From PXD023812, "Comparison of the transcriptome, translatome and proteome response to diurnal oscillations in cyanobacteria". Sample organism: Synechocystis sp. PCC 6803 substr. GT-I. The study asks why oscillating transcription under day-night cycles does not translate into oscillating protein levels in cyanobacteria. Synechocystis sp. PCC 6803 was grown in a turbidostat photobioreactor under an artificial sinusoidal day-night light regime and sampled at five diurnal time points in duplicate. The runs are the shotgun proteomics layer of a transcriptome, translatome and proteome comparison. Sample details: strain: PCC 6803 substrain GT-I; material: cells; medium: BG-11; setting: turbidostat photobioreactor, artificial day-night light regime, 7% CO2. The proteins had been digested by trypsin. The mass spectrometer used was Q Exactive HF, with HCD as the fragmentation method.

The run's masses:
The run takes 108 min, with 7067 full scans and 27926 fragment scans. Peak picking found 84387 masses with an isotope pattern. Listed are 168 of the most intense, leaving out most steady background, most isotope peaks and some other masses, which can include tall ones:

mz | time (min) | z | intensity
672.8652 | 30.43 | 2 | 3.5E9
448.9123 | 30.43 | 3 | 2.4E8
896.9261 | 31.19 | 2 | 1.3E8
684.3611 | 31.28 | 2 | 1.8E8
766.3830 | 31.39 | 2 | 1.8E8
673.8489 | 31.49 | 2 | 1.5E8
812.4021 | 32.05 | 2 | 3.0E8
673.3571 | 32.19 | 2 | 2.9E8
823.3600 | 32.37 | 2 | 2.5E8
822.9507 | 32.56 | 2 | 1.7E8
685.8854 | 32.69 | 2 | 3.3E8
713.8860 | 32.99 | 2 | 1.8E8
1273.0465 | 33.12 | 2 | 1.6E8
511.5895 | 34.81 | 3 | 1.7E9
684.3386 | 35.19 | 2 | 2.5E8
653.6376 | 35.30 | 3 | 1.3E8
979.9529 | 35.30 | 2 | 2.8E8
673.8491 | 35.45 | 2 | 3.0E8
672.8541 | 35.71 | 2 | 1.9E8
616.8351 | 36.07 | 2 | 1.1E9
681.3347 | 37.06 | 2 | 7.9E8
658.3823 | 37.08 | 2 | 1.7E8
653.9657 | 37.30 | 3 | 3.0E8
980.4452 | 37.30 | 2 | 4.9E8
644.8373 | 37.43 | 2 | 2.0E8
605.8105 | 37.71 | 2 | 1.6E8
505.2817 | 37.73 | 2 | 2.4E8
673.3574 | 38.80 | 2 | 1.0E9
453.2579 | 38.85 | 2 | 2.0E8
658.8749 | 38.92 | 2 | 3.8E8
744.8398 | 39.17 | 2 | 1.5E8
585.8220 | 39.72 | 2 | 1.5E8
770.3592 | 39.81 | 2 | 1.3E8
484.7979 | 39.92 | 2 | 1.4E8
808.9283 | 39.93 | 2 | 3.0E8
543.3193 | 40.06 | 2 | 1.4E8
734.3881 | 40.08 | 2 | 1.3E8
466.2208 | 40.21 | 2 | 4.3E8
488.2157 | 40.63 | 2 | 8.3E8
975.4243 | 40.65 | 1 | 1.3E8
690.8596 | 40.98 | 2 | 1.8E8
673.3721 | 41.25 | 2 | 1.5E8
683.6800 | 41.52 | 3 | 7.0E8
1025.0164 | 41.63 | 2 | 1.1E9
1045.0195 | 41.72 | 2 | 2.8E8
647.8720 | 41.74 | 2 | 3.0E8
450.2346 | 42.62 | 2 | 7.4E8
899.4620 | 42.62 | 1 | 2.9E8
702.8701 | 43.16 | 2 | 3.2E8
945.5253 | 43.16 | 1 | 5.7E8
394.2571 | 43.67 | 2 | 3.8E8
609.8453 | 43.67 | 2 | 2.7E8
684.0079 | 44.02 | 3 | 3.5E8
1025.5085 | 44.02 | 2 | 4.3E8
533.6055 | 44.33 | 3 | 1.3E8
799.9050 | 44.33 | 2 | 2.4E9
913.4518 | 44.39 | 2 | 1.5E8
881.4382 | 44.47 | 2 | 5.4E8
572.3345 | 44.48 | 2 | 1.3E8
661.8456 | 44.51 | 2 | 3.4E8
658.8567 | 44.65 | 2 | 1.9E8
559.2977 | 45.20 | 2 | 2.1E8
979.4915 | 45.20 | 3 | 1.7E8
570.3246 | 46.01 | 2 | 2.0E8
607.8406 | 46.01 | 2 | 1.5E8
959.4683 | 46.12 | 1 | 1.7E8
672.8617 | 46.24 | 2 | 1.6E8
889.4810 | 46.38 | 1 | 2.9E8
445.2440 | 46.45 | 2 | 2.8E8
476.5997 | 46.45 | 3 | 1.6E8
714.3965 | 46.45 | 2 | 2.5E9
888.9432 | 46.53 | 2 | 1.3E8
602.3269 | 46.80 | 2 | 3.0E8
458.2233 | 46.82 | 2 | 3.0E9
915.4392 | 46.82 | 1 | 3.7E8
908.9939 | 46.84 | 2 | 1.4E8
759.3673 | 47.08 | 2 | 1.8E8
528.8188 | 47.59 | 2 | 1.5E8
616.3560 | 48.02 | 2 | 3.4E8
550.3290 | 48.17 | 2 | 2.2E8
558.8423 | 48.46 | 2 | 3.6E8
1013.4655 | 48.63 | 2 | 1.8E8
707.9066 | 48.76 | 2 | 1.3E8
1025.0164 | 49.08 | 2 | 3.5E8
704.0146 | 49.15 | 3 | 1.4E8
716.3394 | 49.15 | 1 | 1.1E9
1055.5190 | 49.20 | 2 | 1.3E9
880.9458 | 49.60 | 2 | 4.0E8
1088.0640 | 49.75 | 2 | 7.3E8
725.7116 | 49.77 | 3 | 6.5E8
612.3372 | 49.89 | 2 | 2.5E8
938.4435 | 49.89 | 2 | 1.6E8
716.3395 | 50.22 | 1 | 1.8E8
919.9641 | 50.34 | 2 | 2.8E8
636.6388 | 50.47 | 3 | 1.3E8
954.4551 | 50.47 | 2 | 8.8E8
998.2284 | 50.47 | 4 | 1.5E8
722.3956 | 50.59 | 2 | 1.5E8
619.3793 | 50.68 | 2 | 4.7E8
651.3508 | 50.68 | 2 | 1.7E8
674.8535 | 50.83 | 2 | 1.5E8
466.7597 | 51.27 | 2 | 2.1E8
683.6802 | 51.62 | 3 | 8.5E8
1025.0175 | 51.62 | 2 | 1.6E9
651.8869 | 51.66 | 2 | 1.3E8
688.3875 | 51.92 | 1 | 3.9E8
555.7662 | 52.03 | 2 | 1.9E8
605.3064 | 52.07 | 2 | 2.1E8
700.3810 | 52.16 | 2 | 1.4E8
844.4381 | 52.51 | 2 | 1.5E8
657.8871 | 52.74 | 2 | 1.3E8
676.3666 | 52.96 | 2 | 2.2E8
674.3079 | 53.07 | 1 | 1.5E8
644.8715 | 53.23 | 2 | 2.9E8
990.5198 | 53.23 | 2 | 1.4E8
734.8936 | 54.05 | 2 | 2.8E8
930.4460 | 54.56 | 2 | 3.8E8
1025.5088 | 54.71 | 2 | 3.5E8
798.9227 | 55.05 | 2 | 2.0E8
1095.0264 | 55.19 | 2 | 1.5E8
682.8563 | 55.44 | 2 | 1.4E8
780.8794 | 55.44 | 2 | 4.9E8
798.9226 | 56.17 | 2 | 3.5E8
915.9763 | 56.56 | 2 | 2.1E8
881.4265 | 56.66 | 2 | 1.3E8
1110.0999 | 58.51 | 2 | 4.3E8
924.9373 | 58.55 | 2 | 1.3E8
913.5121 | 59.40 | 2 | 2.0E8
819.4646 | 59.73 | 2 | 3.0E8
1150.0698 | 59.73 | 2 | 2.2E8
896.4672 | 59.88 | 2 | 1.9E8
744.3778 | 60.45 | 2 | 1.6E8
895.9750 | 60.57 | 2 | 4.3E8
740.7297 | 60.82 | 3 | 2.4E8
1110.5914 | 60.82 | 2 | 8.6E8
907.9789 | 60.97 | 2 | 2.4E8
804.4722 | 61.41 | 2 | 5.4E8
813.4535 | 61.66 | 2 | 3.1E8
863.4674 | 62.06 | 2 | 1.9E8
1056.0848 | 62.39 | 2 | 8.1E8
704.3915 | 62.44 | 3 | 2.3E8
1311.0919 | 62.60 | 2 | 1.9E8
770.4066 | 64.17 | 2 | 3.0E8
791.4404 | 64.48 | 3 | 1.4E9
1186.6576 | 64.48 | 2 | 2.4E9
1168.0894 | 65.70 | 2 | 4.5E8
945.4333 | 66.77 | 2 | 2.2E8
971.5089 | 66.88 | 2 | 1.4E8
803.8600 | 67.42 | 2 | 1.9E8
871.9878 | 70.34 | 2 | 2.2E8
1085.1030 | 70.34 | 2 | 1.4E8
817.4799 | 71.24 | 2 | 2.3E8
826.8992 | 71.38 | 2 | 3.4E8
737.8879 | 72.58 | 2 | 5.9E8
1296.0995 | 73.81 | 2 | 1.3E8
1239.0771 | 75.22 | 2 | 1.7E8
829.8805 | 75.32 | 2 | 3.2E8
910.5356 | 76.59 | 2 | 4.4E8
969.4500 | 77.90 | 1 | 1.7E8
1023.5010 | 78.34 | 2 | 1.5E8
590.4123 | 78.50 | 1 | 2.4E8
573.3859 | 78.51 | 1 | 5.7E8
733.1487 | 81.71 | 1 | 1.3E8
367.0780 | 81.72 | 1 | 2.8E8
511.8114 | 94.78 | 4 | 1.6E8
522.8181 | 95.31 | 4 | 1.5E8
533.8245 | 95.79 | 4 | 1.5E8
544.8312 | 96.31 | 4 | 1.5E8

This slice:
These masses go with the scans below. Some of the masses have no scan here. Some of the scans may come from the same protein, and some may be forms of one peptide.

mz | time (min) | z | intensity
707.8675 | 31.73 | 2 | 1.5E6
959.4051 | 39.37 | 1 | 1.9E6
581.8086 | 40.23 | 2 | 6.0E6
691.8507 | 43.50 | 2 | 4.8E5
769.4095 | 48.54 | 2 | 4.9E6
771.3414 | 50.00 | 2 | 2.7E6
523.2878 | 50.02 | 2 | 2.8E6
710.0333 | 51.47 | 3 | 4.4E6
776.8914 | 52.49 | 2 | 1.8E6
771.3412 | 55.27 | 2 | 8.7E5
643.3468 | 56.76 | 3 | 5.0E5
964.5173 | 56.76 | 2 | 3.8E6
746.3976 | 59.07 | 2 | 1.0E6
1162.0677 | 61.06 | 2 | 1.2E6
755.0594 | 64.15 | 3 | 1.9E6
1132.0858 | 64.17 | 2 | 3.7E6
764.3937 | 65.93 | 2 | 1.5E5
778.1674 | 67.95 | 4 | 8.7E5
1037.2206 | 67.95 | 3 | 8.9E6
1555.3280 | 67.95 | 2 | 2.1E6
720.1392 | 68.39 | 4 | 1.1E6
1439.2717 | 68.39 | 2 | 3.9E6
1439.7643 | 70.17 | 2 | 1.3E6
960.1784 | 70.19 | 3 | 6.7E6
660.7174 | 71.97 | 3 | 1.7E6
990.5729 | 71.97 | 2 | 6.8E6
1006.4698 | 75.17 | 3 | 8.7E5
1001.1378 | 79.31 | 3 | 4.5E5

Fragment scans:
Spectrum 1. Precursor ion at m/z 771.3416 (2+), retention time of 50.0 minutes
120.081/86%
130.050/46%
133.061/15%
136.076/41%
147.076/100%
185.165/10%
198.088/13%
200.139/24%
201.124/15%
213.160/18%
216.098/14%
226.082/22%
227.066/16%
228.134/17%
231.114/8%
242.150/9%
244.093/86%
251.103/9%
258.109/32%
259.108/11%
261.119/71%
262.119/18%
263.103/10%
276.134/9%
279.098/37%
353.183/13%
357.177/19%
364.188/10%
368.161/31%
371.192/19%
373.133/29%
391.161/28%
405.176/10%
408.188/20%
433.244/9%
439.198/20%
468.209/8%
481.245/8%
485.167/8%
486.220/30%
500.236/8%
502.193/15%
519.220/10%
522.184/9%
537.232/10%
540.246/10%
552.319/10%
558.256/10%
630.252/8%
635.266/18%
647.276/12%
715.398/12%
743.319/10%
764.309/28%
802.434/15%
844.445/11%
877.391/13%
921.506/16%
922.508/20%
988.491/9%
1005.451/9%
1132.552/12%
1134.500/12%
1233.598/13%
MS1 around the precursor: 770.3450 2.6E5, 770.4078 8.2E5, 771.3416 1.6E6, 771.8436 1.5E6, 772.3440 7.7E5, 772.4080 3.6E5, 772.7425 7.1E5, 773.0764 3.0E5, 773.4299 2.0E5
Best candidate: YDIN[+0.9840]QEIQEFNQ
Conf.: favoured, 80%
Other candidates: YDINQ[+0.9840]EIQEFNQ [outside chance, 20%]
The site of the modification is ambiguous.
Fragment assignments for the first candidate:
- immonium F, 120.081
- y1-NH3, 130.050
- immonium Y, 136.076
- y1, 147.076
- int. IQ, 242.150
- y2-NH3, 244.093
- a2, 251.103
- int. QE, 258.109
- y2, 261.119
- int. FN, 262.119
- b2, 279.098
- int. QEI-H2O, 353.183
- int. IN[+0.9840]Q, 357.177
- a3, 364.188
- int. QEI, 371.192
- int. N[+0.9840]QE, 373.133
- y3-NH3, 391.161
- int. QEF, 405.176
- y3, 408.188
- int. IN[+0.9840]QE, 486.220
- int. EIQE, 500.236
- y4-H2O, 519.220
- y4, 537.232
- b5, 635.266
- y5-H2O, 647.276
- b6, 764.309
- b7, 877.391
- b8, 1005.451
- b9, 1134.500

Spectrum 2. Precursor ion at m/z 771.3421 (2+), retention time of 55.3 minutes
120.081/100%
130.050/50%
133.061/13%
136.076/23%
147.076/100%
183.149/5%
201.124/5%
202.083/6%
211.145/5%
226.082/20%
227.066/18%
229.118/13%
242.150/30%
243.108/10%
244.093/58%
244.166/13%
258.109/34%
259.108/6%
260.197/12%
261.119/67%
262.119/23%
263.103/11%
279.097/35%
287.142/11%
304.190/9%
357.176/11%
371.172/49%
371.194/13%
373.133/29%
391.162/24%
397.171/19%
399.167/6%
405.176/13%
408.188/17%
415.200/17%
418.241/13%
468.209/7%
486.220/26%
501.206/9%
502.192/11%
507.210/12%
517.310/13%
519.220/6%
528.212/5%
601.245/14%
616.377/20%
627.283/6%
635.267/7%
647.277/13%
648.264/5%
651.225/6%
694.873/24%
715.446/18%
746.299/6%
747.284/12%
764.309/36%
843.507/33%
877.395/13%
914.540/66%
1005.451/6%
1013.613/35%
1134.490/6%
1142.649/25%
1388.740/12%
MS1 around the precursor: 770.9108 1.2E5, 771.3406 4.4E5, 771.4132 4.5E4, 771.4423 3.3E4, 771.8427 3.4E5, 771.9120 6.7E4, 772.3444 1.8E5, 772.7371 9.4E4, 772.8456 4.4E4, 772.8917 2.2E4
Best candidate: YDIN[+0.9840]QEIQEFNQ
Conf.: probable, 95%
Other candidates: none in contention
Fragment assignments:
- immonium F, 120.081
- y1-NH3, 130.050
- immonium Y, 136.076
- y1, 147.076
- int. DI-CO, 201.124
- int. DI, 229.118
- int. IQ, 242.150
- y2-H2O, 243.108
- y2-NH3, 244.093
- int. QE, 258.109
- y2, 261.119
- int. FN, 262.119
- b2, 279.097
- int. IN[+0.9840]Q, 357.176
- int. QEI, 371.194
- int. N[+0.9840]QE, 373.133
- y3-NH3, 391.162
- int. QEF, 405.176
- y3, 408.188
- int. IN[+0.9840]QE, 486.220
- b4, 507.210
- y4-H2O, 519.220
- b5, 635.267
- y5-H2O, 647.277
- y5-NH3, 648.264
- b6-H2O, 746.299
- b6-NH3, 747.284
- b6, 764.309
- b7, 877.395
- b8, 1005.451
- b9, 1134.490

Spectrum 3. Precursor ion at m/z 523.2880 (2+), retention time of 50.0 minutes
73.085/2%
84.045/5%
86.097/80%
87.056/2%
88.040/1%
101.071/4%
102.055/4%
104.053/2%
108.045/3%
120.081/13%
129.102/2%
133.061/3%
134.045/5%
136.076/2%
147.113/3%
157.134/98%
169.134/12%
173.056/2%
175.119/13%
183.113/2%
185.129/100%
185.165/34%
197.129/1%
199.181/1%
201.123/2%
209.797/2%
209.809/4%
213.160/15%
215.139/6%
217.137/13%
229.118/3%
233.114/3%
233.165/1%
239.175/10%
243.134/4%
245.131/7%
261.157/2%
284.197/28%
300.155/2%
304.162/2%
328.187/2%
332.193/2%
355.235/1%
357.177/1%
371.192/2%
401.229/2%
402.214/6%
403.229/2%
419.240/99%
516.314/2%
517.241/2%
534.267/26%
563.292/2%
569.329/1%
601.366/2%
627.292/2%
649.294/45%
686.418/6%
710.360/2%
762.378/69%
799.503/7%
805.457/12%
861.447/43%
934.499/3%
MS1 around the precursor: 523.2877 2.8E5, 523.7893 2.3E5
Best candidate: ALVLDDPFR
Conf.: secure, 99%
Other candidates: none in contention
Fragment assignments:
- immonium L/I, 86.097
- immonium D, 88.040
- immonium F, 120.081
- a2, 157.134
- y1, 175.119
- b2, 185.129
- int. LV-CO, 185.165
- int. LD-CO, 201.123
- int. LV, 213.160
- int. LD, 229.118
- b3, 284.197
- int. VLD, 328.187
- y3-H2O, 401.229
- y3-NH3, 402.214
- y3, 419.240
- y4-NH3, 517.241
- y4, 534.267
- y5, 649.294
- y6, 762.378
- y7, 861.447
Probable co-eluting peptide: LMLGLLAGQK, charge 2, m/z 522.32; its peaks: y1 147.113, b2 245.131, y3 332.193, y4 403.229, y5 516.314, y7 686.418, y8 799.503

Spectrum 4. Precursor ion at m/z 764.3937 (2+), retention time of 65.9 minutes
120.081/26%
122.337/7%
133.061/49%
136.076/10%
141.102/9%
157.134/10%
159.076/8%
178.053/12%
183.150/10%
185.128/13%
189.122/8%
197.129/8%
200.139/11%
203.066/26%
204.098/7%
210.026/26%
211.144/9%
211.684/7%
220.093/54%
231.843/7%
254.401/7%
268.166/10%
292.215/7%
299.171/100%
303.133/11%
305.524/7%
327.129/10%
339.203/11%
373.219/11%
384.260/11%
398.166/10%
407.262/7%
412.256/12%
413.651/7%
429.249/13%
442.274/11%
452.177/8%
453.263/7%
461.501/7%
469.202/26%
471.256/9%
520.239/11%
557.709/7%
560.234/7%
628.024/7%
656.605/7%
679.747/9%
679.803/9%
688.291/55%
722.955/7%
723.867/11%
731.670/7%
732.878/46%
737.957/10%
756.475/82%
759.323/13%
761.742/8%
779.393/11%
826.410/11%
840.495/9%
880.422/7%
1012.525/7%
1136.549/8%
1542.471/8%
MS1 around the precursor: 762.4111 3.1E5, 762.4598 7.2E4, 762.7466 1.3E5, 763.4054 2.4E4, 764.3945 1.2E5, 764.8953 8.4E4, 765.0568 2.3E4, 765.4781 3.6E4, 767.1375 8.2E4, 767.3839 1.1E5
Best candidate: ALNLPLFAPDNAASN
Conf.: secure, 99%
Other candidates: none in contention
Fragment assignments:
- immonium F, 120.081
- y1, 133.061
- a2, 157.134
- b2, 185.128
- y2-NH3, 203.066
- y2, 220.093
- b3, 299.171
- int. PDN, 327.129
- a4, 384.260
- int. APDN, 398.166
- b4, 412.256
- int. PLFA, 429.249
- int. PDNAA, 469.202
- y7, 688.291
- y8, 759.323
- b8, 840.495

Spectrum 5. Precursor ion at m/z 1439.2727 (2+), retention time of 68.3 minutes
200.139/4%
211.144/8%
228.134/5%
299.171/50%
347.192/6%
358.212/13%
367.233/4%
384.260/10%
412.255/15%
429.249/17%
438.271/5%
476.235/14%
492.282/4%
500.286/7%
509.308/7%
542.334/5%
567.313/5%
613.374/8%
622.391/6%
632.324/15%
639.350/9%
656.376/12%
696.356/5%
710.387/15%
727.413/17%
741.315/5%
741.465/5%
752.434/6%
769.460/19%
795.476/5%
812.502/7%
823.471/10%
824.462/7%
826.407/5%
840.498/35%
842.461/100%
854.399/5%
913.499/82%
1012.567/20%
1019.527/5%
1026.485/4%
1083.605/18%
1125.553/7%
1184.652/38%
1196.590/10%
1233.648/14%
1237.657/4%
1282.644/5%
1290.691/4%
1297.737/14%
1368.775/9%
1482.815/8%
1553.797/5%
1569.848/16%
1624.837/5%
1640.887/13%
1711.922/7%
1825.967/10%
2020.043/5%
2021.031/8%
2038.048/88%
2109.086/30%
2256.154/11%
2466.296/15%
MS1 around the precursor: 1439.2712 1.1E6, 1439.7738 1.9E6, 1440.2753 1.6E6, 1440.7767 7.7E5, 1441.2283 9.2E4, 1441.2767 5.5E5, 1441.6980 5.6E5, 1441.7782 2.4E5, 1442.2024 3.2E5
Compared with scan 4, the neutral mass is about 1349.76 Da heavier. Shared peaks include that scan's b3, b4 and b8. Moved by the same mass: that scan's y1 to 1482.815 (y15 here), y2 to 1569.848 (y16 here), y7 to 2038.048 (y21 here), y8 to 2109.086 (y22 here).
Best candidate: ALNLPLFAPDNAASNAITAVAPLGVEAEK
Conf.: secure, 99%
Other candidates: none in contention
Fragment assignments:
- int. LN-CO, 200.139
- int. LP, 211.144
- int. LN, 228.134
- b3, 299.171
- y3, 347.192
- int. PLF, 358.212
- int. PLGV, 367.233
- a4, 384.260
- b4, 412.255
- int. PLFA, 429.249
- int. LNLP, 438.271
- y4, 476.235
- b5-NH3, 492.282
- b5, 509.308
- int. PLGVEA, 567.313
- b6, 622.391
- y6, 632.324
- a7, 741.465
- b7-NH3, 752.434
- b7, 769.460
- a8, 812.502
- b8-NH3, 823.471
- b8, 840.498
- y8, 842.461
- y9, 913.499
- y10, 1012.567
- y21²⁺, 1019.527
- y11, 1083.605
- y12, 1184.652
- y25²⁺, 1233.648
- b12, 1237.657
- b13-H2O, 1290.691
- y13, 1297.737
- y14, 1368.775
- y15, 1482.815
- y16, 1569.848
- y17, 1640.887
- y18, 1711.922
- y19, 1825.967
- y21-H2O, 2020.043
- y21-NH3, 2021.031
- y21, 2038.048
- y22, 2109.086
- y23, 2256.154
- y25, 2466.296

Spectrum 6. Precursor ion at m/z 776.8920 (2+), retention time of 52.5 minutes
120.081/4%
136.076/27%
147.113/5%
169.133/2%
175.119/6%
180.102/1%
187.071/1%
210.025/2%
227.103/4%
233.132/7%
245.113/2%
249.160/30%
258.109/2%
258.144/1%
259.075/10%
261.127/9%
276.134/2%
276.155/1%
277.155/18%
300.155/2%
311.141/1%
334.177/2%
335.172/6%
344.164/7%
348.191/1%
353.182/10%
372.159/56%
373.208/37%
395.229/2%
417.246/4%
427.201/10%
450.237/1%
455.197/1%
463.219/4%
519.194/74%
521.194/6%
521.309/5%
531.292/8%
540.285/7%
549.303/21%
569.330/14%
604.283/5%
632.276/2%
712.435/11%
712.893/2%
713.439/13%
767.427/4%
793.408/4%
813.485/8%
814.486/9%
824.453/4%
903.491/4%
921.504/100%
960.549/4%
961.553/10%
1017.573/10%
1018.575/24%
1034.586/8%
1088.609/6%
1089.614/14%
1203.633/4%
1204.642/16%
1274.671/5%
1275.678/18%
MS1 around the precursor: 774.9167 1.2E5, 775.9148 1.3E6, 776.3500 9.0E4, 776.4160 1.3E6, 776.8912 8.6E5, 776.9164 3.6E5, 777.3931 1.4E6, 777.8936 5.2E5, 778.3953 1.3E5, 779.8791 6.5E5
Best candidate: [-17.0265]-QM[+15.9949]LM[+15.9949]IPGPTPVPEK
Conf.: secure, 99%
Other candidates: none in contention
Fragment assignments:
- y1, 147.113
- int. PE, 227.103
- int. M[+15.9949]L-CO, 233.132
- y2-H2O, 258.144
- b2, 259.075
- int. M[+15.9949]L, 261.127
- y2, 276.155
- a3, 344.164
- int. PGPT, 353.182
- b3, 372.159
- y3, 373.208
- int. PTPV, 395.229
- int. PGPTP, 450.237
- b4-CH4SO, 455.197
- b4, 519.194
- int. PGPTPV, 549.303
- y5, 569.330
- a5, 604.283
- b5, 632.276
- y7, 767.427
- y8, 824.453
- y9-H2O, 903.491
- y9, 921.504
- y10, 1034.586

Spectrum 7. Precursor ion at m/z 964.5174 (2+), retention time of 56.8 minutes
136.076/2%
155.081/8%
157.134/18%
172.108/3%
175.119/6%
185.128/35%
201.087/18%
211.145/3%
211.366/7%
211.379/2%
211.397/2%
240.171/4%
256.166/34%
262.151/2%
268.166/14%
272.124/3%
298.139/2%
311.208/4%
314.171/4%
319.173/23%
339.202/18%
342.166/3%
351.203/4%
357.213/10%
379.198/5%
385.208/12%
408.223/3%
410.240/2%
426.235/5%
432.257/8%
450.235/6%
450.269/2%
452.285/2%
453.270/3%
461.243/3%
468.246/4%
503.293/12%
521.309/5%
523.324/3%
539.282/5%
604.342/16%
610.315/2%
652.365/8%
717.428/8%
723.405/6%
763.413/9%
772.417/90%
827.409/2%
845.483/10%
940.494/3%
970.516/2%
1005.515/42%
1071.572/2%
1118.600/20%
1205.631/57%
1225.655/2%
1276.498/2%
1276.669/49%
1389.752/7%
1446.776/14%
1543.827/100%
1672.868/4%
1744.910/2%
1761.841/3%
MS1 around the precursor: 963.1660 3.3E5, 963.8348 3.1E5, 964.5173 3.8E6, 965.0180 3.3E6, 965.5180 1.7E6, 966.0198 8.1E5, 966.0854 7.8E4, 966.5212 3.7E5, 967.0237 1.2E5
Best candidate: ALAEPGLASIC[+57.0215]QLTAIGSR
Conf.: secure, 99%
Other candidates: none in contention
Fragment assignments:
- int. PG, 155.081
- a2, 157.134
- y1, 175.119
- b2, 185.128
- int. AE, 201.087
- b3, 256.166
- y2, 262.151
- int. PGL, 268.166
- int. AEP, 298.139
- int. LAE, 314.171
- y3, 319.173
- int. PGLA, 339.202
- a4, 357.213
- b4, 385.208
- int. PGLAS, 426.235
- y4, 432.257
- y5, 503.293
- b6, 539.282
- y6, 604.342
- b7, 652.365
- y7, 717.428
- b8, 723.405
- y15-H2O²⁺, 763.413
- y15²⁺, 772.417
- y8, 845.483
- y9, 1005.515
- y10, 1118.600
- y11, 1205.631
- y12, 1276.669
- y13, 1389.752
- y14, 1446.776
- y15, 1543.827
- y16, 1672.868

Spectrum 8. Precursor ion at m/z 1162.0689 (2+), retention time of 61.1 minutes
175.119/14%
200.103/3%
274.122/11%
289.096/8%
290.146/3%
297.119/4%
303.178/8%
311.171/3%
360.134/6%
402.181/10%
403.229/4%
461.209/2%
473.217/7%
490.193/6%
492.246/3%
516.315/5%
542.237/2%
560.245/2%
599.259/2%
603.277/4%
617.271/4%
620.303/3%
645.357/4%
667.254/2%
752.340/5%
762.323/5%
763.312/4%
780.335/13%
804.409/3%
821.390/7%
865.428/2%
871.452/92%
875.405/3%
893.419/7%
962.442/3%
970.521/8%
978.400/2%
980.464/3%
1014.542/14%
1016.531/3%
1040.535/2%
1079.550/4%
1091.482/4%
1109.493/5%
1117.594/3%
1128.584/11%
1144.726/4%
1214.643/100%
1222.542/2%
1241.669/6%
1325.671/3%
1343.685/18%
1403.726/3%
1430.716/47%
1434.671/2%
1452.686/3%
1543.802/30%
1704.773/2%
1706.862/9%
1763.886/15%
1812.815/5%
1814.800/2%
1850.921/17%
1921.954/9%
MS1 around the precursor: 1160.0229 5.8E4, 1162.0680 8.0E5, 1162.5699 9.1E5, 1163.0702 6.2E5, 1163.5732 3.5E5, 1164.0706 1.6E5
Best candidate: LC[+57.0215]QASGYLSEPFVPEELLDR
Conf.: secure, 99%
Other candidates: none in contention
Fragment assignments:
- y1, 175.119
- int. QA, 200.103
- b2, 274.122
- int. C[+57.0215]Q, 289.096
- y2, 290.146
- int. C[+57.0215]QA, 360.134
- b3, 402.181
- y3, 403.229
- b4, 473.217
- y4, 516.315
- b5-H2O, 542.237
- b5, 560.245
- b6-H2O, 599.259
- b6, 617.271
- y5, 645.357
- a7, 752.340
- b7-H2O, 762.323
- b7-NH3, 763.312
- b7, 780.335
- a8, 865.428
- y7, 871.452
- b8-H2O, 875.405
- b8, 893.419
- b9-H2O, 962.442
- y8, 970.521
- b10-H2O, 1091.482
- b10, 1109.493
- y9, 1117.594
- y10, 1214.643
- y11-H2O, 1325.671
- y11, 1343.685
- y12, 1430.716
- b13-H2O, 1434.671
- b13, 1452.686
- y13, 1543.802
- y14, 1706.862
- y15, 1763.886
- y16, 1850.921
- y17, 1921.954

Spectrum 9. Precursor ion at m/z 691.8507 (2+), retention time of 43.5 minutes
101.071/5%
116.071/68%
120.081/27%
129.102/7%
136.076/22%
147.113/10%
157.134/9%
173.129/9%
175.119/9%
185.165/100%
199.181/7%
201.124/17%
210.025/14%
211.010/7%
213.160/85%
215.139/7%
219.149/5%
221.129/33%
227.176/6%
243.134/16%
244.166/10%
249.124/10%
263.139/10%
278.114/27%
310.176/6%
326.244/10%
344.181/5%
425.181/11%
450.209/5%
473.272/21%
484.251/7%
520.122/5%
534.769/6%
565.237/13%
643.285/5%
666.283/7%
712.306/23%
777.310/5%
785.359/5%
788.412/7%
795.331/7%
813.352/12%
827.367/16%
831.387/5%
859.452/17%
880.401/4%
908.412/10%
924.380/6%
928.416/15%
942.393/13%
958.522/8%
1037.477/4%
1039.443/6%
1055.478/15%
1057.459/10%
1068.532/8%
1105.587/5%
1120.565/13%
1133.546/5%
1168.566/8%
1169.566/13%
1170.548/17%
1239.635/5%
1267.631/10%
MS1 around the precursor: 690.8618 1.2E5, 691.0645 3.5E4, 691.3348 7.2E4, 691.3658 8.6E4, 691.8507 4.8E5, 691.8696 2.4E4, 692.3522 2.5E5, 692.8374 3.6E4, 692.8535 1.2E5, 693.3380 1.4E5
Best candidate: VLIETPSHQDFP
Conf.: secure, 99%
Other candidates: none in contention
Fragment assignments:
- immonium Q, 101.071
- y1, 116.071
- immonium F, 120.081
- a2, 185.165
- int. LI-CO, 199.181
- b2, 213.160
- int. IE-CO, 215.139
- int. LI, 227.176
- int. IE, 243.134
- y2, 263.139
- b3, 326.244
- int. IET, 344.181
- int. PSHQ, 450.209
- int. PSHQD, 565.237
- y5, 643.285
- y6-H2O, 712.306
- y7, 827.367
- y8, 928.416
- y9-H2O, 1039.443
- y9, 1057.459
- b10, 1120.565
- y10, 1170.548
- a11, 1239.635
- b11, 1267.631

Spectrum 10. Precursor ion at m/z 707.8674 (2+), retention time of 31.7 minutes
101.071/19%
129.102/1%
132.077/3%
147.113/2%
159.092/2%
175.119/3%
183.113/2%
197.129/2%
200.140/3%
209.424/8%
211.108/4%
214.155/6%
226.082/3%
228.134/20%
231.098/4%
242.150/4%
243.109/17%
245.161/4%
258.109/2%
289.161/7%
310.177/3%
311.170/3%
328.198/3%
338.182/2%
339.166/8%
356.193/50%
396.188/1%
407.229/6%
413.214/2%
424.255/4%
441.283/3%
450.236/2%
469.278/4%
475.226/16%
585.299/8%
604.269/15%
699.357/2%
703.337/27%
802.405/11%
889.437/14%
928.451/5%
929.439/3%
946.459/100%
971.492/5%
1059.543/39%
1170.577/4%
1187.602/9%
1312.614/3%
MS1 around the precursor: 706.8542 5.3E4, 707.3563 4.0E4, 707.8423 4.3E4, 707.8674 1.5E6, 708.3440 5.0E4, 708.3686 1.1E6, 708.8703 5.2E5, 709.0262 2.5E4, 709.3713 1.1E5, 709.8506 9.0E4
Best candidate: INQIGSVVEGENR
Conf.: secure, 99%
Other candidates: none in contention
Fragment assignments:
- immonium Q, 101.071
- y1, 175.119
- a2, 200.140
- b2-NH3, 211.108
- int. QI-CO, 214.155
- b2, 228.134
- int. QI, 242.150
- int. NQ, 243.109
- y2, 289.161
- a3, 328.198
- b3-H2O, 338.182
- b3-NH3, 339.166
- b3, 356.193
- int. NQIG, 413.214
- a4, 441.283
- b4, 469.278
- y4, 475.226
- y11-H2O²⁺, 585.299
- y5, 604.269
- prec-NH3²⁺, 699.357
- y6, 703.337
- y7, 802.405
- y8, 889.437
- y9-H2O, 928.451
- y9-NH3, 929.439
- y9, 946.459
- y10, 1059.543
- y11-NH3, 1170.577
- y11, 1187.602

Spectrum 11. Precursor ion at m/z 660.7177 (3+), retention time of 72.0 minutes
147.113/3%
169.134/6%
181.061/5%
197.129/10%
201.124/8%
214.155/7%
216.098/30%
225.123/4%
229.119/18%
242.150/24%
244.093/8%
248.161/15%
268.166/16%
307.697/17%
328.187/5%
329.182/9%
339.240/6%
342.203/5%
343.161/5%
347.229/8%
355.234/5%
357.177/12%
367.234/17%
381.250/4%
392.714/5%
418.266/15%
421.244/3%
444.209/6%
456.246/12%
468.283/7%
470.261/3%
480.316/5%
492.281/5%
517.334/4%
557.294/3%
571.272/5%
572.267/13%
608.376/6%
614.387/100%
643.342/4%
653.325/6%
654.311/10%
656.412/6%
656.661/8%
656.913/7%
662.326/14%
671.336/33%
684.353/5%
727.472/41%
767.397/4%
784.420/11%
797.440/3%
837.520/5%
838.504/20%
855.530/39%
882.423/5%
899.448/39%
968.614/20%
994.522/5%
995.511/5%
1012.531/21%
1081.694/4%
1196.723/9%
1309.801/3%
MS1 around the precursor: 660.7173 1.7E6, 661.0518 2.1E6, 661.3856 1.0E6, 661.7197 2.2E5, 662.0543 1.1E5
Best candidate: SQLDQVIDILQLPVAVTK
Conf.: secure, 99%
Other candidates: none in contention
Fragment assignments:
- y1, 147.113
- int. PV-CO, 169.134
- int. PV, 197.129
- y4-NH3²⁺, 201.124
- int. QL-CO, 214.155
- b2, 216.098
- int. LD, 229.119
- int. QL, 242.150
- int. DQ, 244.093
- y2, 248.161
- int. PVA, 268.166
- y6²⁺, 307.697
- int. VID, 328.187
- b3, 329.182
- int. IDI, 342.203
- int. DQV, 343.161
- y3, 347.229
- y7-H2O²⁺, 355.234
- int. QLD, 357.177
- int. PVAV, 367.234
- int. LPVA, 381.250
- y4, 418.266
- b4, 444.209
- int. LDQV, 456.246
- int. PVAVT, 468.283
- int. DILQ, 470.261
- y5, 517.334
- b5, 572.267
- y6, 614.387
- a6, 643.342
- b6-H2O, 653.325
- b6-NH3, 654.311
- b6, 671.336
- y7, 727.472
- b7-NH3, 767.397
- b7, 784.420
- y8-H2O, 837.520
- y8-NH3, 838.504
- y8, 855.530
- b8-NH3, 882.423
- b8, 899.448
- y9, 968.614
- b9-H2O, 994.522
- b9-NH3, 995.511
- b9, 1012.531
- y10, 1081.694
- y11, 1196.723
- y12, 1309.801

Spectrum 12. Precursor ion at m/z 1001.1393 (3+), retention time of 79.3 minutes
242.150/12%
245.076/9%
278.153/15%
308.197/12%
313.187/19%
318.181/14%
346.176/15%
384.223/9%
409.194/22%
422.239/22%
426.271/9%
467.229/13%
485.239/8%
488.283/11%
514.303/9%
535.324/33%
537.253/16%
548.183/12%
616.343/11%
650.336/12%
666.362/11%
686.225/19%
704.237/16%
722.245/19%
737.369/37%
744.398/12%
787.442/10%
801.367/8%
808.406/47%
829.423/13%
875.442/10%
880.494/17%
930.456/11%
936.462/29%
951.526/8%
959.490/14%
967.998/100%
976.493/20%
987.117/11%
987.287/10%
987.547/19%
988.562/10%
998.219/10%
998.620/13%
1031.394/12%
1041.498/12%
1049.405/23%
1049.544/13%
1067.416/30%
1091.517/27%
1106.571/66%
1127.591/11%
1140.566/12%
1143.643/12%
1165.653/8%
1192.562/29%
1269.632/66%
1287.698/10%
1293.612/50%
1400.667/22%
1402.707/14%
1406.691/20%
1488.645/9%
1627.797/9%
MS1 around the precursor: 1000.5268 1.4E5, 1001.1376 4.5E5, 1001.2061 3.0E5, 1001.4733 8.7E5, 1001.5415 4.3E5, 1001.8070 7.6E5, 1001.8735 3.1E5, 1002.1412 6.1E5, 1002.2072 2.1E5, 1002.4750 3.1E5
Best candidate: STDEDSSPFTPPINLMYGLQASLQMMK
Conf.: secure, 99%
Other candidates: none in contention
Fragment assignments:
- int. DE, 245.076
- y2, 278.153
- int. PPI, 308.197
- int. PFT, 346.176
- y3, 409.194
- int. PPIN, 422.239
- int. PPINL, 535.324
- y4, 537.253
- b5, 548.183
- y5, 650.336
- int. PPINLM, 666.362
- b7-H2O, 704.237
- b7, 722.245
- y6, 737.369
- y7, 808.406
- y8, 936.462
- y17-NH3²⁺, 959.490
- y17²⁺, 967.998
- b10-H2O, 1049.405
- y9, 1049.544
- b10, 1067.416
- y10, 1106.571
- y11, 1269.632
- y12, 1400.667
- b14, 1488.645
- y14, 1627.797
Probable co-eluting peptide: GIAAIASQTGVPVIFGILTTDTMQQALER, charge 3, m/z 1001.21; its peaks: b3 242.150, b4 313.187, b5 426.271, y4 488.283, y5 616.343, y6 744.398, y7 875.442, y8 976.493, y9 1091.517, b13 1165.653, y10 1192.562, y11 1293.612, y12 1406.691

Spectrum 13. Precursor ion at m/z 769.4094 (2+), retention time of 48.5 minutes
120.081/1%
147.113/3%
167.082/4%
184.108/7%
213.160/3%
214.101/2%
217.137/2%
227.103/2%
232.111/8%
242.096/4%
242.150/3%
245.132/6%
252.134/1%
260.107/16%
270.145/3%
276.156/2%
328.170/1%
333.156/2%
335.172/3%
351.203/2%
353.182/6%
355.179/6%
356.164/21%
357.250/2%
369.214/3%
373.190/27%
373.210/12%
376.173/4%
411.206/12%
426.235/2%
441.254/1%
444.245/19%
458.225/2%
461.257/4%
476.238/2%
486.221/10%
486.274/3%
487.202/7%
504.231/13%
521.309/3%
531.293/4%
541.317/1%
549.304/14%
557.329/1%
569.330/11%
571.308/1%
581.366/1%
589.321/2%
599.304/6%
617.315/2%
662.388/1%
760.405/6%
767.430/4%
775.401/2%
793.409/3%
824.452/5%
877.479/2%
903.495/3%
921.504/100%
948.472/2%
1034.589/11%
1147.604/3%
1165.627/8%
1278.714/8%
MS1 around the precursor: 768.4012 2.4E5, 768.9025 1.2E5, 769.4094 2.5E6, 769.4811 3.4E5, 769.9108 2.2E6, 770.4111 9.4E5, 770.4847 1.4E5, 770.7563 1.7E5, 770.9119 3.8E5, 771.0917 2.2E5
Relative to scan 6, the neutral mass is about 14.97 Da lighter. Recurring here: scan 6's y1, y2, y3, y5, y7, y8, y9 and y10. Shifted by that mass: that scan's b4 to 504.231, b5 to 617.315.
Best candidate: QMLMIPGPTPVPEK
Conf.: secure, 99%
Other candidates: none in contention
Fragment assignments:
- y1, 147.113
- int. ML-CO, 217.137
- int. PE, 227.103
- a2, 232.111
- b2-H2O, 242.096
- int. ML, 245.132
- int. PGP, 252.134
- b2, 260.107
- y2, 276.156
- int. PGPT, 353.182
- b3-H2O, 355.179
- b3-NH3, 356.164
- b3, 373.190
- y3, 373.210
- int. MLM, 376.173
- y9²⁺, 461.257
- a4, 476.238
- b4-H2O, 486.221
- b4-NH3, 487.202
- b4, 504.231
- int. PGPTPV, 549.304
- y5, 569.330
- a5, 589.321
- b5-H2O, 599.304
- b5, 617.315
- prec-H2O²⁺, 760.405
- y7, 767.430
- y8, 824.452
- y9-H2O, 903.495
- y9, 921.504
- y10, 1034.589
- b11-H2O, 1147.604
- y12, 1278.714

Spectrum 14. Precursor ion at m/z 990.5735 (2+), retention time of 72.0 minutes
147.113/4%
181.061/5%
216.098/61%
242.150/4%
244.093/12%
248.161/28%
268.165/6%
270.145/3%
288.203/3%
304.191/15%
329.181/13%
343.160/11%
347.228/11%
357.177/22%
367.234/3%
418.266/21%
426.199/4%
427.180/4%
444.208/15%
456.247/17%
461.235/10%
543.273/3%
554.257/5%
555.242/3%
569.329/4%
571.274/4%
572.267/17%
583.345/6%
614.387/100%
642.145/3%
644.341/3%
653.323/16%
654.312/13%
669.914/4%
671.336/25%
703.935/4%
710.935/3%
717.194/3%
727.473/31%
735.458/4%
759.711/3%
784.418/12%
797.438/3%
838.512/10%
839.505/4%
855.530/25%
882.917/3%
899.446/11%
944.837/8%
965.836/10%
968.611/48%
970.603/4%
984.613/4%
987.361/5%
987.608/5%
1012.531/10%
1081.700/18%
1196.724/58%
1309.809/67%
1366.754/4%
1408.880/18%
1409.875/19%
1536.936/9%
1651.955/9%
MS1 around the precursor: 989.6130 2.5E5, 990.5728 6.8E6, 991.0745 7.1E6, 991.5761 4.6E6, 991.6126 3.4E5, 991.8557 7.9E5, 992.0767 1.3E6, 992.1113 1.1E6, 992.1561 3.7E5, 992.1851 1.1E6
The same neutral mass as scan 11, in a different charge state and at about the same time. The peaks in common include scan 11's y4, y6, y7, y8, y9, y10, y11 and y12.
Best candidate: SQLDQVIDILQLPVAVTK
Conf.: secure, 99%
Other candidates: none in contention
Fragment assignments:
- y1, 147.113
- b2, 216.098
- int. QL, 242.150
- int. DQ, 244.093
- y2, 248.161
- int. PVA, 268.165
- b3, 329.181
- int. DQV, 343.160
- y3, 347.228
- int. QLD, 357.177
- int. PVAV, 367.234
- y4, 418.266
- b4-H2O, 426.199
- b4-NH3, 427.180
- b4, 444.208
- int. LDQV, 456.247
- b5-H2O, 554.257
- b5-NH3, 555.242
- b5, 572.267
- y6, 614.387
- b6-H2O, 653.323
- b6-NH3, 654.312
- b6, 671.336
- y7, 727.473
- b7, 784.418
- y8, 855.530
- b8, 899.446
- y9, 968.611
- b9, 1012.531
- y10, 1081.700
- y11, 1196.724
- y12, 1309.809
- b12, 1366.754
- y13, 1408.880
- y13 M+1, 1409.875
- y14, 1536.936
- y15, 1651.955

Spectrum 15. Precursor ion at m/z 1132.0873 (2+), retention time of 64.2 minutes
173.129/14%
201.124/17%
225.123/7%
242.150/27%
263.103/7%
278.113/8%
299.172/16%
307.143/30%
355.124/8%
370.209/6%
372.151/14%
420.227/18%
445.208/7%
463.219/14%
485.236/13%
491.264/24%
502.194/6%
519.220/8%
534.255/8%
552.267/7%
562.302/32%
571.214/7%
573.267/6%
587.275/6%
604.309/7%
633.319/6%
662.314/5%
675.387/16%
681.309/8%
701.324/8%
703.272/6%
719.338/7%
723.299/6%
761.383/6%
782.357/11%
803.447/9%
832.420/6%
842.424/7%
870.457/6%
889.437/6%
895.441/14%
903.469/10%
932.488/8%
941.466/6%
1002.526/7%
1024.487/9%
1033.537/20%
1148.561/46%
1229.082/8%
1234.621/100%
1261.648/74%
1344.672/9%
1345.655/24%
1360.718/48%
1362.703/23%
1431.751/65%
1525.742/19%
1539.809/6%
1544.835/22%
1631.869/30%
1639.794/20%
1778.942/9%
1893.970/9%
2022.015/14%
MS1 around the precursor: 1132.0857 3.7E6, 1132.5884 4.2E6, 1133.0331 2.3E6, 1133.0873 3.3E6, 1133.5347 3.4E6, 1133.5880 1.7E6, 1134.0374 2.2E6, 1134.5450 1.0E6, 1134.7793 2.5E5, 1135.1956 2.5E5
Best candidate: IQGADFSLAVLDTEQIAALC[+57.0215]K
Conf.: secure, 99%
Other candidates: none in contention
Fragment assignments:
- b2-NH3, 225.123
- b2, 242.150
- int. DF, 263.103
- b3, 299.172
- y2, 307.143
- b4, 370.209
- int. QGAD, 372.151
- y3, 420.227
- b5, 485.236
- y4, 491.264
- y5, 562.302
- y6, 675.387
- b7-H2O, 701.324
- b7, 719.338
- y7, 803.447
- b8, 832.420
- y8, 932.488
- b10, 1002.526
- y9, 1033.537
- y10, 1148.561
- y11, 1261.648
- y12, 1360.718
- y13, 1431.751
- y14, 1544.835
- y15, 1631.869
- y16, 1778.942
- y17, 1893.970
- y19, 2022.015
Probable co-eluting peptide: SLFDYNYQPLELTEEEFK, charge 2, m/z 1133.03; its peaks: b2 201.124, b4 463.219, y4 552.267, y5 681.309, y6 782.357, y7 895.441, y8 1024.487, y10 1234.621, y12 1525.742, y13 1639.794

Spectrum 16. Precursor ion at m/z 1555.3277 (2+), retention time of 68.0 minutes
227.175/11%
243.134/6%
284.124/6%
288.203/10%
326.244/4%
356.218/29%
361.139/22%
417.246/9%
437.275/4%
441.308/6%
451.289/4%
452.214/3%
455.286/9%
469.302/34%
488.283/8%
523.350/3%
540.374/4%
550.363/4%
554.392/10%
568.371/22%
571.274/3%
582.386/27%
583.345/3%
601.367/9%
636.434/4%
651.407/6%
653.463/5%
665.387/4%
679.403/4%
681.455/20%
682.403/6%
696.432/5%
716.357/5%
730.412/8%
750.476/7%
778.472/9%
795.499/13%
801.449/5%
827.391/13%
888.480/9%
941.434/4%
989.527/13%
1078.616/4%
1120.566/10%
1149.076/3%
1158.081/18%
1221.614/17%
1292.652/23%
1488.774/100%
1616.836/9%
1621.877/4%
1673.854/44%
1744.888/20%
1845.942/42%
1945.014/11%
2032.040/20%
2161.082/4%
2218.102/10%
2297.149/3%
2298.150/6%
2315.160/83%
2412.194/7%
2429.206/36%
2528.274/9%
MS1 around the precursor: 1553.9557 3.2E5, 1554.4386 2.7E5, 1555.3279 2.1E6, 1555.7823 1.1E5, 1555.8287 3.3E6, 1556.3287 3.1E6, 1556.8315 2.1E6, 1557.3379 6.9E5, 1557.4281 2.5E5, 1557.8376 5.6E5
Best candidate: LLELLVNPGESVTAGQPVATMTSAELAELR
Conf.: secure, 99%
Other candidates: none in contention
Fragment assignments:
- b2, 227.175
- int. LE, 243.134
- int. PGE, 284.124
- y2, 288.203
- int. LLV, 326.244
- b3, 356.218
- y3, 417.246
- a4, 441.308
- b4-H2O, 451.289
- int. ELLV, 455.286
- b4, 469.302
- y4, 488.283
- a5, 554.392
- int. PGESVT, 571.274
- b5, 582.386
- y5, 601.367
- a6, 653.463
- b6, 681.455
- y6, 730.412
- b7-NH3, 778.472
- b7, 795.499
- y7, 801.449
- y8, 888.480
- y9, 989.527
- b10, 1078.616
- y10, 1120.566
- y23-H2O²⁺, 1149.076
- y23²⁺, 1158.081
- y11, 1221.614
- y12, 1292.652
- y14, 1488.774
- y15, 1616.836
- b16, 1621.877
- y16, 1673.854
- y17, 1744.888
- y18, 1845.942
- y19, 1945.014
- y20, 2032.040
- y21, 2161.082
- y22, 2218.102
- y23-H2O, 2297.149
- y23-H2O M+1, 2298.150
- y23, 2315.160
- y24, 2429.206
- y25, 2528.274

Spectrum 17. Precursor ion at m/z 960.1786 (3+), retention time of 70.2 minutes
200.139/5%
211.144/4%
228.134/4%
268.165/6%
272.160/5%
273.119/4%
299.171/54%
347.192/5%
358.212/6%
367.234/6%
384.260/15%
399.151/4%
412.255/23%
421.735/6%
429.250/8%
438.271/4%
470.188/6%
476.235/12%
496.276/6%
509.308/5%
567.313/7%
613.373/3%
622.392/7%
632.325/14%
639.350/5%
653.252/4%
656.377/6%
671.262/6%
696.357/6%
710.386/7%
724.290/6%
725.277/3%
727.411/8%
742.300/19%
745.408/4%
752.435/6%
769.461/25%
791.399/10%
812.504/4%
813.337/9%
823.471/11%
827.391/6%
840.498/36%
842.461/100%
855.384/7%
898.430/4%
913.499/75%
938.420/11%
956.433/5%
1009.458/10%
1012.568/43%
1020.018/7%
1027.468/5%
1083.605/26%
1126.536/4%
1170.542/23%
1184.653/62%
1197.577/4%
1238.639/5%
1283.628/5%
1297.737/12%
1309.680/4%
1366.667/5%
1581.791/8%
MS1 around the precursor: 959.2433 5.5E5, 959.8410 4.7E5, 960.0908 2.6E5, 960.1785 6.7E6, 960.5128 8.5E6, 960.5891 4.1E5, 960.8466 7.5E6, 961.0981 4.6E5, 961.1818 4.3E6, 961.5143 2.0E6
Against scan 5, this peptide measures about 0.98 Da heavier. The peaks in common include that scan's y4, y6, y8, y9, y10, y11, y12 and y13. Moved by the same mass, divided by the ion's charge: scan 5's b12 to 1238.639, y21²⁺ to 1020.018.
Best candidate: ALNLPLFAPDN[+0.9840]AASNAITAVAPLGVEAEK
Conf.: probable, 95%
Other candidates: none in contention
Fragment assignments:
- int. LN-CO, 200.139
- int. LP, 211.144
- int. LN, 228.134
- int. VAP, 268.165
- int. TAV, 272.160
- int. ASN, 273.119
- b3, 299.171
- y3, 347.192
- int. PLF, 358.212
- int. PLGV, 367.234
- a4, 384.260
- int. APDN[+0.9840], 399.151
- b4, 412.255
- y8²⁺, 421.735
- int. PLFA, 429.250
- int. LNLP, 438.271
- int. PDN[+0.9840]AA, 470.188
- y4, 476.235
- int. PLGVE, 496.276
- b5, 509.308
- int. PLGVEA, 567.313
- b6, 622.392
- y6, 632.325
- y7, 745.408
- b7-NH3, 752.435
- b7, 769.461
- a8, 812.504
- b8-NH3, 823.471
- b8, 840.498
- y8, 842.461
- y9, 913.499
- y10, 1012.568
- y21²⁺, 1020.018
- y11, 1083.605
- y12, 1184.653
- b12, 1238.639
- y13, 1297.737
- b13, 1309.680
- b16, 1581.791

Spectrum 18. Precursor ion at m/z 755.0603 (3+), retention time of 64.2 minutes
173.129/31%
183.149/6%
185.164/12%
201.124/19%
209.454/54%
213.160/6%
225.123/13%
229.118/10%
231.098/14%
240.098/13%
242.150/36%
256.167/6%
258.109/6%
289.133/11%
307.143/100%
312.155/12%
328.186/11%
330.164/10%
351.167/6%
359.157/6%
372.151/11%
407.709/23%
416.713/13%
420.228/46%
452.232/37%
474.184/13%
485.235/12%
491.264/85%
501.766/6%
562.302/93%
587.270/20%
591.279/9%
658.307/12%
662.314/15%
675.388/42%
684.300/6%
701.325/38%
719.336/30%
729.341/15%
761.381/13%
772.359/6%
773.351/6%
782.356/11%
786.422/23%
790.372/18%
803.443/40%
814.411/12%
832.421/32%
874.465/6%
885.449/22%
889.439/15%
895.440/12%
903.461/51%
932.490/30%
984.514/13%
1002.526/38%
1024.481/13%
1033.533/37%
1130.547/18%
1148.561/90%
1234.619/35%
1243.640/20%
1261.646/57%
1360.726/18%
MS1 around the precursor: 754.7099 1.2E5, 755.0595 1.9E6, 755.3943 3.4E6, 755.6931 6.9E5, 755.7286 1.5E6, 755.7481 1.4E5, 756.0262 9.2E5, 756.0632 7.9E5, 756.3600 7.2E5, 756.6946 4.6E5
The same neutral mass as scan 15, in a different charge state and at about the same time. The peaks in common include scan 15's y5, y6, y7, y8, y9, y10, y11 and y12.
Best candidate: IQGADFSLAVLDTEQIAALC[+57.0215]K
Conf.: secure, 99%
Other candidates: none in contention
Fragment assignments:
- int. SL-CO, 173.129
- int. VL-CO, 185.164
- int. SL, 201.124
- int. VL, 213.160
- b2-NH3, 225.123
- int. LD, 229.118
- int. TE, 231.098
- int. EQ-H2O, 240.098
- b2, 242.150
- int. IAA, 256.167
- int. EQ, 258.109
- y2-H2O, 289.133
- y2, 307.143
- int. LDT-H2O, 312.155
- int. VLD, 328.186
- int. LDT, 330.164
- int. TEQ, 359.157
- int. QGAD, 372.151
- y3, 420.228
- int. DTEQ, 474.184
- b5, 485.235
- y4, 491.264
- y5, 562.302
- y6, 675.388
- b7-H2O, 701.325
- b7, 719.336
- y7-NH3, 786.422
- y7, 803.443
- b8-H2O, 814.411
- b8, 832.421
- b9-H2O, 885.449
- b9, 903.461
- y8, 932.490
- b10-H2O, 984.514
- b10, 1002.526
- y9, 1033.533
- y10-H2O, 1130.547
- y10, 1148.561
- y11-H2O, 1243.640
- y11, 1261.646
- y12, 1360.726

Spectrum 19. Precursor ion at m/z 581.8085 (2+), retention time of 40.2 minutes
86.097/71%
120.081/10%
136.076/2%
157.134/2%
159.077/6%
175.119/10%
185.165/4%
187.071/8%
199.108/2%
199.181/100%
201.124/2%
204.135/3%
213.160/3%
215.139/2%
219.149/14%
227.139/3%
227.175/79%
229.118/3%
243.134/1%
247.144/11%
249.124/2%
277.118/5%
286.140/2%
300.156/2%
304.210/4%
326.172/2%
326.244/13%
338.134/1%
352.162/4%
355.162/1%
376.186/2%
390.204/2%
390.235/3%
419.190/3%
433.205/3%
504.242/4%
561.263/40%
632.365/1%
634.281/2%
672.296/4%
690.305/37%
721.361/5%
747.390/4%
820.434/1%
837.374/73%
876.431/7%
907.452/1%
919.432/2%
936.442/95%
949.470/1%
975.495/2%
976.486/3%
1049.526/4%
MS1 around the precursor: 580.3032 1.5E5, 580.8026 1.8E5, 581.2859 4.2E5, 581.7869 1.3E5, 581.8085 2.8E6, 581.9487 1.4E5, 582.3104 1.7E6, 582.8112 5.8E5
Best candidate: LIVFEGAEER
Conf.: secure, 99%
Other candidates: none in contention
Fragment assignments:
- immonium L/I, 86.097
- immonium F, 120.081
- int. EG-CO, 159.077
- y1, 175.119
- int. IV-CO, 185.165
- int. EG, 187.071
- a2, 199.181
- int. IV, 213.160
- int. VF-CO, 219.149
- b2, 227.175
- int. VF, 247.144
- int. FE-CO, 249.124
- int. FE, 277.118
- b3, 326.244
- int. VFE, 376.186
- y7²⁺, 419.190
- y3, 433.205
- y4, 504.242
- y5, 561.263
- y6-H2O, 672.296
- y6, 690.305
- y7, 837.374
- y8, 936.442
- y9, 1049.526

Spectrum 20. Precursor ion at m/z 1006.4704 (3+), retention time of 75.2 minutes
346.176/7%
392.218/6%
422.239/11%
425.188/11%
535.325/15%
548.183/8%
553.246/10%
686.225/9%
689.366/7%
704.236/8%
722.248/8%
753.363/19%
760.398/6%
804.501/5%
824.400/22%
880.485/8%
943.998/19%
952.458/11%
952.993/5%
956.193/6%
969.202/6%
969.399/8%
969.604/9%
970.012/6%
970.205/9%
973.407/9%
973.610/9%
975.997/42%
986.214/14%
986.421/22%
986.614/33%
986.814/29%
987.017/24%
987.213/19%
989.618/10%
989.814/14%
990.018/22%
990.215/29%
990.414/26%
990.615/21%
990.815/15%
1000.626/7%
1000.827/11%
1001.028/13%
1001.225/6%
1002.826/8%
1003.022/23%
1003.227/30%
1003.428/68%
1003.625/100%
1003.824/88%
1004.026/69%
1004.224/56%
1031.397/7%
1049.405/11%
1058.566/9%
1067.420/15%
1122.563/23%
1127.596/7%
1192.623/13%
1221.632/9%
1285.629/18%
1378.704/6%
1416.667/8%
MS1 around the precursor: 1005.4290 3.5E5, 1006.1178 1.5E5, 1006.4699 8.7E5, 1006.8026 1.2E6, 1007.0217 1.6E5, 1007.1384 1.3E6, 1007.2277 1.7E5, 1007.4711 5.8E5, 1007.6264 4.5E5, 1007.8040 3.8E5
Best candidate: STDEDSSPFTPPINLMYGLQASLQM[+15.9949]MK
Conf.: uncertain, 45%
Other candidates: STDEDSSPFTPPINLMYGLQASLQMM[+15.9949]K [uncertain, 40%]
The site of the modification is ambiguous.
Fragment assignments for the first candidate:
- y3, 425.188
- b5, 548.183
- y4, 553.246
- y6-CH4SO, 689.366
- b7-H2O, 704.236
- b7, 722.248
- y6, 753.363
- y7-CH4SO, 760.398
- y7, 824.400
- y17-CH4SO²⁺, 943.998
- y8, 952.458
- y17²⁺, 975.997
- b10-H2O, 1049.405
- y10-CH4SO, 1058.566
- b10, 1067.420
- y10, 1122.563
- y11-CH4SO, 1221.632
- y11, 1285.629
- y12, 1416.667

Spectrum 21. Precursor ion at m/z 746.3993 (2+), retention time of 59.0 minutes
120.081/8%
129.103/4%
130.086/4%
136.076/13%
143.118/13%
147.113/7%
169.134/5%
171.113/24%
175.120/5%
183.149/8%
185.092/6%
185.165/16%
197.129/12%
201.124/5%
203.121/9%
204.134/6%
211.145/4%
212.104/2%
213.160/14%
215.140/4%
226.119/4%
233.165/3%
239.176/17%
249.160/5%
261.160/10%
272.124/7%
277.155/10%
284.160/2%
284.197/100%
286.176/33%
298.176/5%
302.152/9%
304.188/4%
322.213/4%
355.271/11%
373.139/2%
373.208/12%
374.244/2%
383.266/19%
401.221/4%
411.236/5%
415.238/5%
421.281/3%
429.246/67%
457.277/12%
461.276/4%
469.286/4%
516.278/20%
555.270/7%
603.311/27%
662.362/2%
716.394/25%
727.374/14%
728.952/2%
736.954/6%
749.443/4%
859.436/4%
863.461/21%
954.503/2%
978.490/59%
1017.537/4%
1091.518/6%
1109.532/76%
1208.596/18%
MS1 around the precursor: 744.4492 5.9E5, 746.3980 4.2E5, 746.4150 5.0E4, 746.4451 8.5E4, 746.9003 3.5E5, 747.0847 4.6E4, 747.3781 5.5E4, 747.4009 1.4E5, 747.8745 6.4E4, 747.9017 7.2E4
Best candidate: GLLVMN[+0.9840]FLSSPGAGK
Conf.: secure, 99%
Other candidates: none in contention
Fragment assignments:
- immonium F, 120.081
- y1-H2O, 129.103
- y1-NH3, 130.086
- a2, 143.118
- y1, 147.113
- b2, 171.113
- int. SP, 185.092
- int. LV-CO, 185.165
- int. LS, 201.124
- y2, 204.134
- int. LV, 213.160
- int. PGA, 226.119
- int. FL-CO, 233.165
- int. FL, 261.160
- int. SSP, 272.124
- b3, 284.197
- a4, 355.271
- b4, 383.266
- y5, 429.246
- y6, 516.278
- y11²⁺, 555.270
- y7, 603.311
- y8, 716.394
- y9, 863.461
- y10, 978.490
- y11-H2O, 1091.518
- y11, 1109.532
- y12, 1208.596

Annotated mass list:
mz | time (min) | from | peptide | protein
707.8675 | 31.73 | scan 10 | INQIGSVVEGENR | Slr6042 protein (Q6YRW2)
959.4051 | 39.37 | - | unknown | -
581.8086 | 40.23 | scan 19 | LIVFEGAEER | Slr1220 protein (P73463)
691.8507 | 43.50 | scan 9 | VLIETPSHQDFP | Slr6042 protein (Q6YRW2)
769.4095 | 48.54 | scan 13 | QMLMIPGPTPVPEK | Soluble hydrogenase 42 kD subunit (P74281)
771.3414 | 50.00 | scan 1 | YDIN[+0.9840]QEIQEFNQ (site uncertain) | psbE
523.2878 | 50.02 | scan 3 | ALVLDDPFR | PatA subfamily (P74294)
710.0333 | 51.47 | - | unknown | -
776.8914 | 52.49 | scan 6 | [-17.0265]-QM[+15.9949]LM[+15.9949]IPGPTPVPEK | Soluble hydrogenase 42 kD subunit (P74281)
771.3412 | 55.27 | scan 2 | YDIN[+0.9840]QEIQEFNQ | psbE
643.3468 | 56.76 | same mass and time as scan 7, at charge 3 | ALAEPGLASIC[+57.0215]QLTAIGSR | pdxA
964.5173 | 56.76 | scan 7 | ALAEPGLASIC[+57.0215]QLTAIGSR | pdxA
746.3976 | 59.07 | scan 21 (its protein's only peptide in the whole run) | GLLVMN[+0.9840]FLSSPGAGK | hypB (rests on one peptide)
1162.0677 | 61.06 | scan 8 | LC[+57.0215]QASGYLSEPFVPEELLDR | PatA subfamily (P74294)
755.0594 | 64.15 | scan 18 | IQGADFSLAVLDTEQIAALC[+57.0215]K | Sll0577 protein (P74725)
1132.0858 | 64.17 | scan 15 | IQGADFSLAVLDTEQIAALC[+57.0215]K | Sll0577 protein (P74725)
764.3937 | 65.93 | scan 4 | ALNLPLFAPDNAASN | Soluble hydrogenase 42 kD subunit (P74281)
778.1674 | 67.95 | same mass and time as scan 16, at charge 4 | LLELLVNPGESVTAGQPVATMTSAELAELR | Slr6042 protein (Q6YRW2)
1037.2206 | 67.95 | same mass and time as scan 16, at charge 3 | LLELLVNPGESVTAGQPVATMTSAELAELR | Slr6042 protein (Q6YRW2)
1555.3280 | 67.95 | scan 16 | LLELLVNPGESVTAGQPVATMTSAELAELR | Slr6042 protein (Q6YRW2)
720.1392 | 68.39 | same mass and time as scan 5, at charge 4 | ALNLPLFAPDNAASNAITAVAPLGVEAEK | Soluble hydrogenase 42 kD subunit (P74281)
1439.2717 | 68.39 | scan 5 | ALNLPLFAPDNAASNAITAVAPLGVEAEK | Soluble hydrogenase 42 kD subunit (P74281)
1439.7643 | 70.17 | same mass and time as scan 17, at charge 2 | ALNLPLFAPDN[+0.9840]AASNAITAVAPLGVEAEK | Soluble hydrogenase 42 kD subunit (P74281)
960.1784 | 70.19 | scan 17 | ALNLPLFAPDN[+0.9840]AASNAITAVAPLGVEAEK | Soluble hydrogenase 42 kD subunit (P74281)
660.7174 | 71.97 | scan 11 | SQLDQVIDILQLPVAVTK | ycf45
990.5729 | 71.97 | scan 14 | SQLDQVIDILQLPVAVTK | ycf45
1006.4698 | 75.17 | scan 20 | STDEDSSPFTPPINLMYGLQASLQM[+15.9949]MK (site uncertain) | Soluble hydrogenase 42 kD subunit (P74281)
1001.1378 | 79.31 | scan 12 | STDEDSSPFTPPINLMYGLQASLQMMK | Soluble hydrogenase 42 kD subunit (P74281)

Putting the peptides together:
- Scans 3 and 8: 2 peptides of PatA subfamily (slr1693, P74294). These scans cover residues 282-290 and 349-368 of its 380 residues.
- Scans 4, 5, 6, 12, 13, 17 and 20: 4 peptides of Soluble hydrogenase 42 kD subunit (sll1559, P74281). These scans cover residues 5-18, 233-259 and 283-311 of its 384 residues.
- Scans 9, 10 and 16: 3 peptides of Slr6042 protein (slr6042, Q6YRW2). These scans cover residues 98-127, 344-356 and 534-545 of its 545 residues.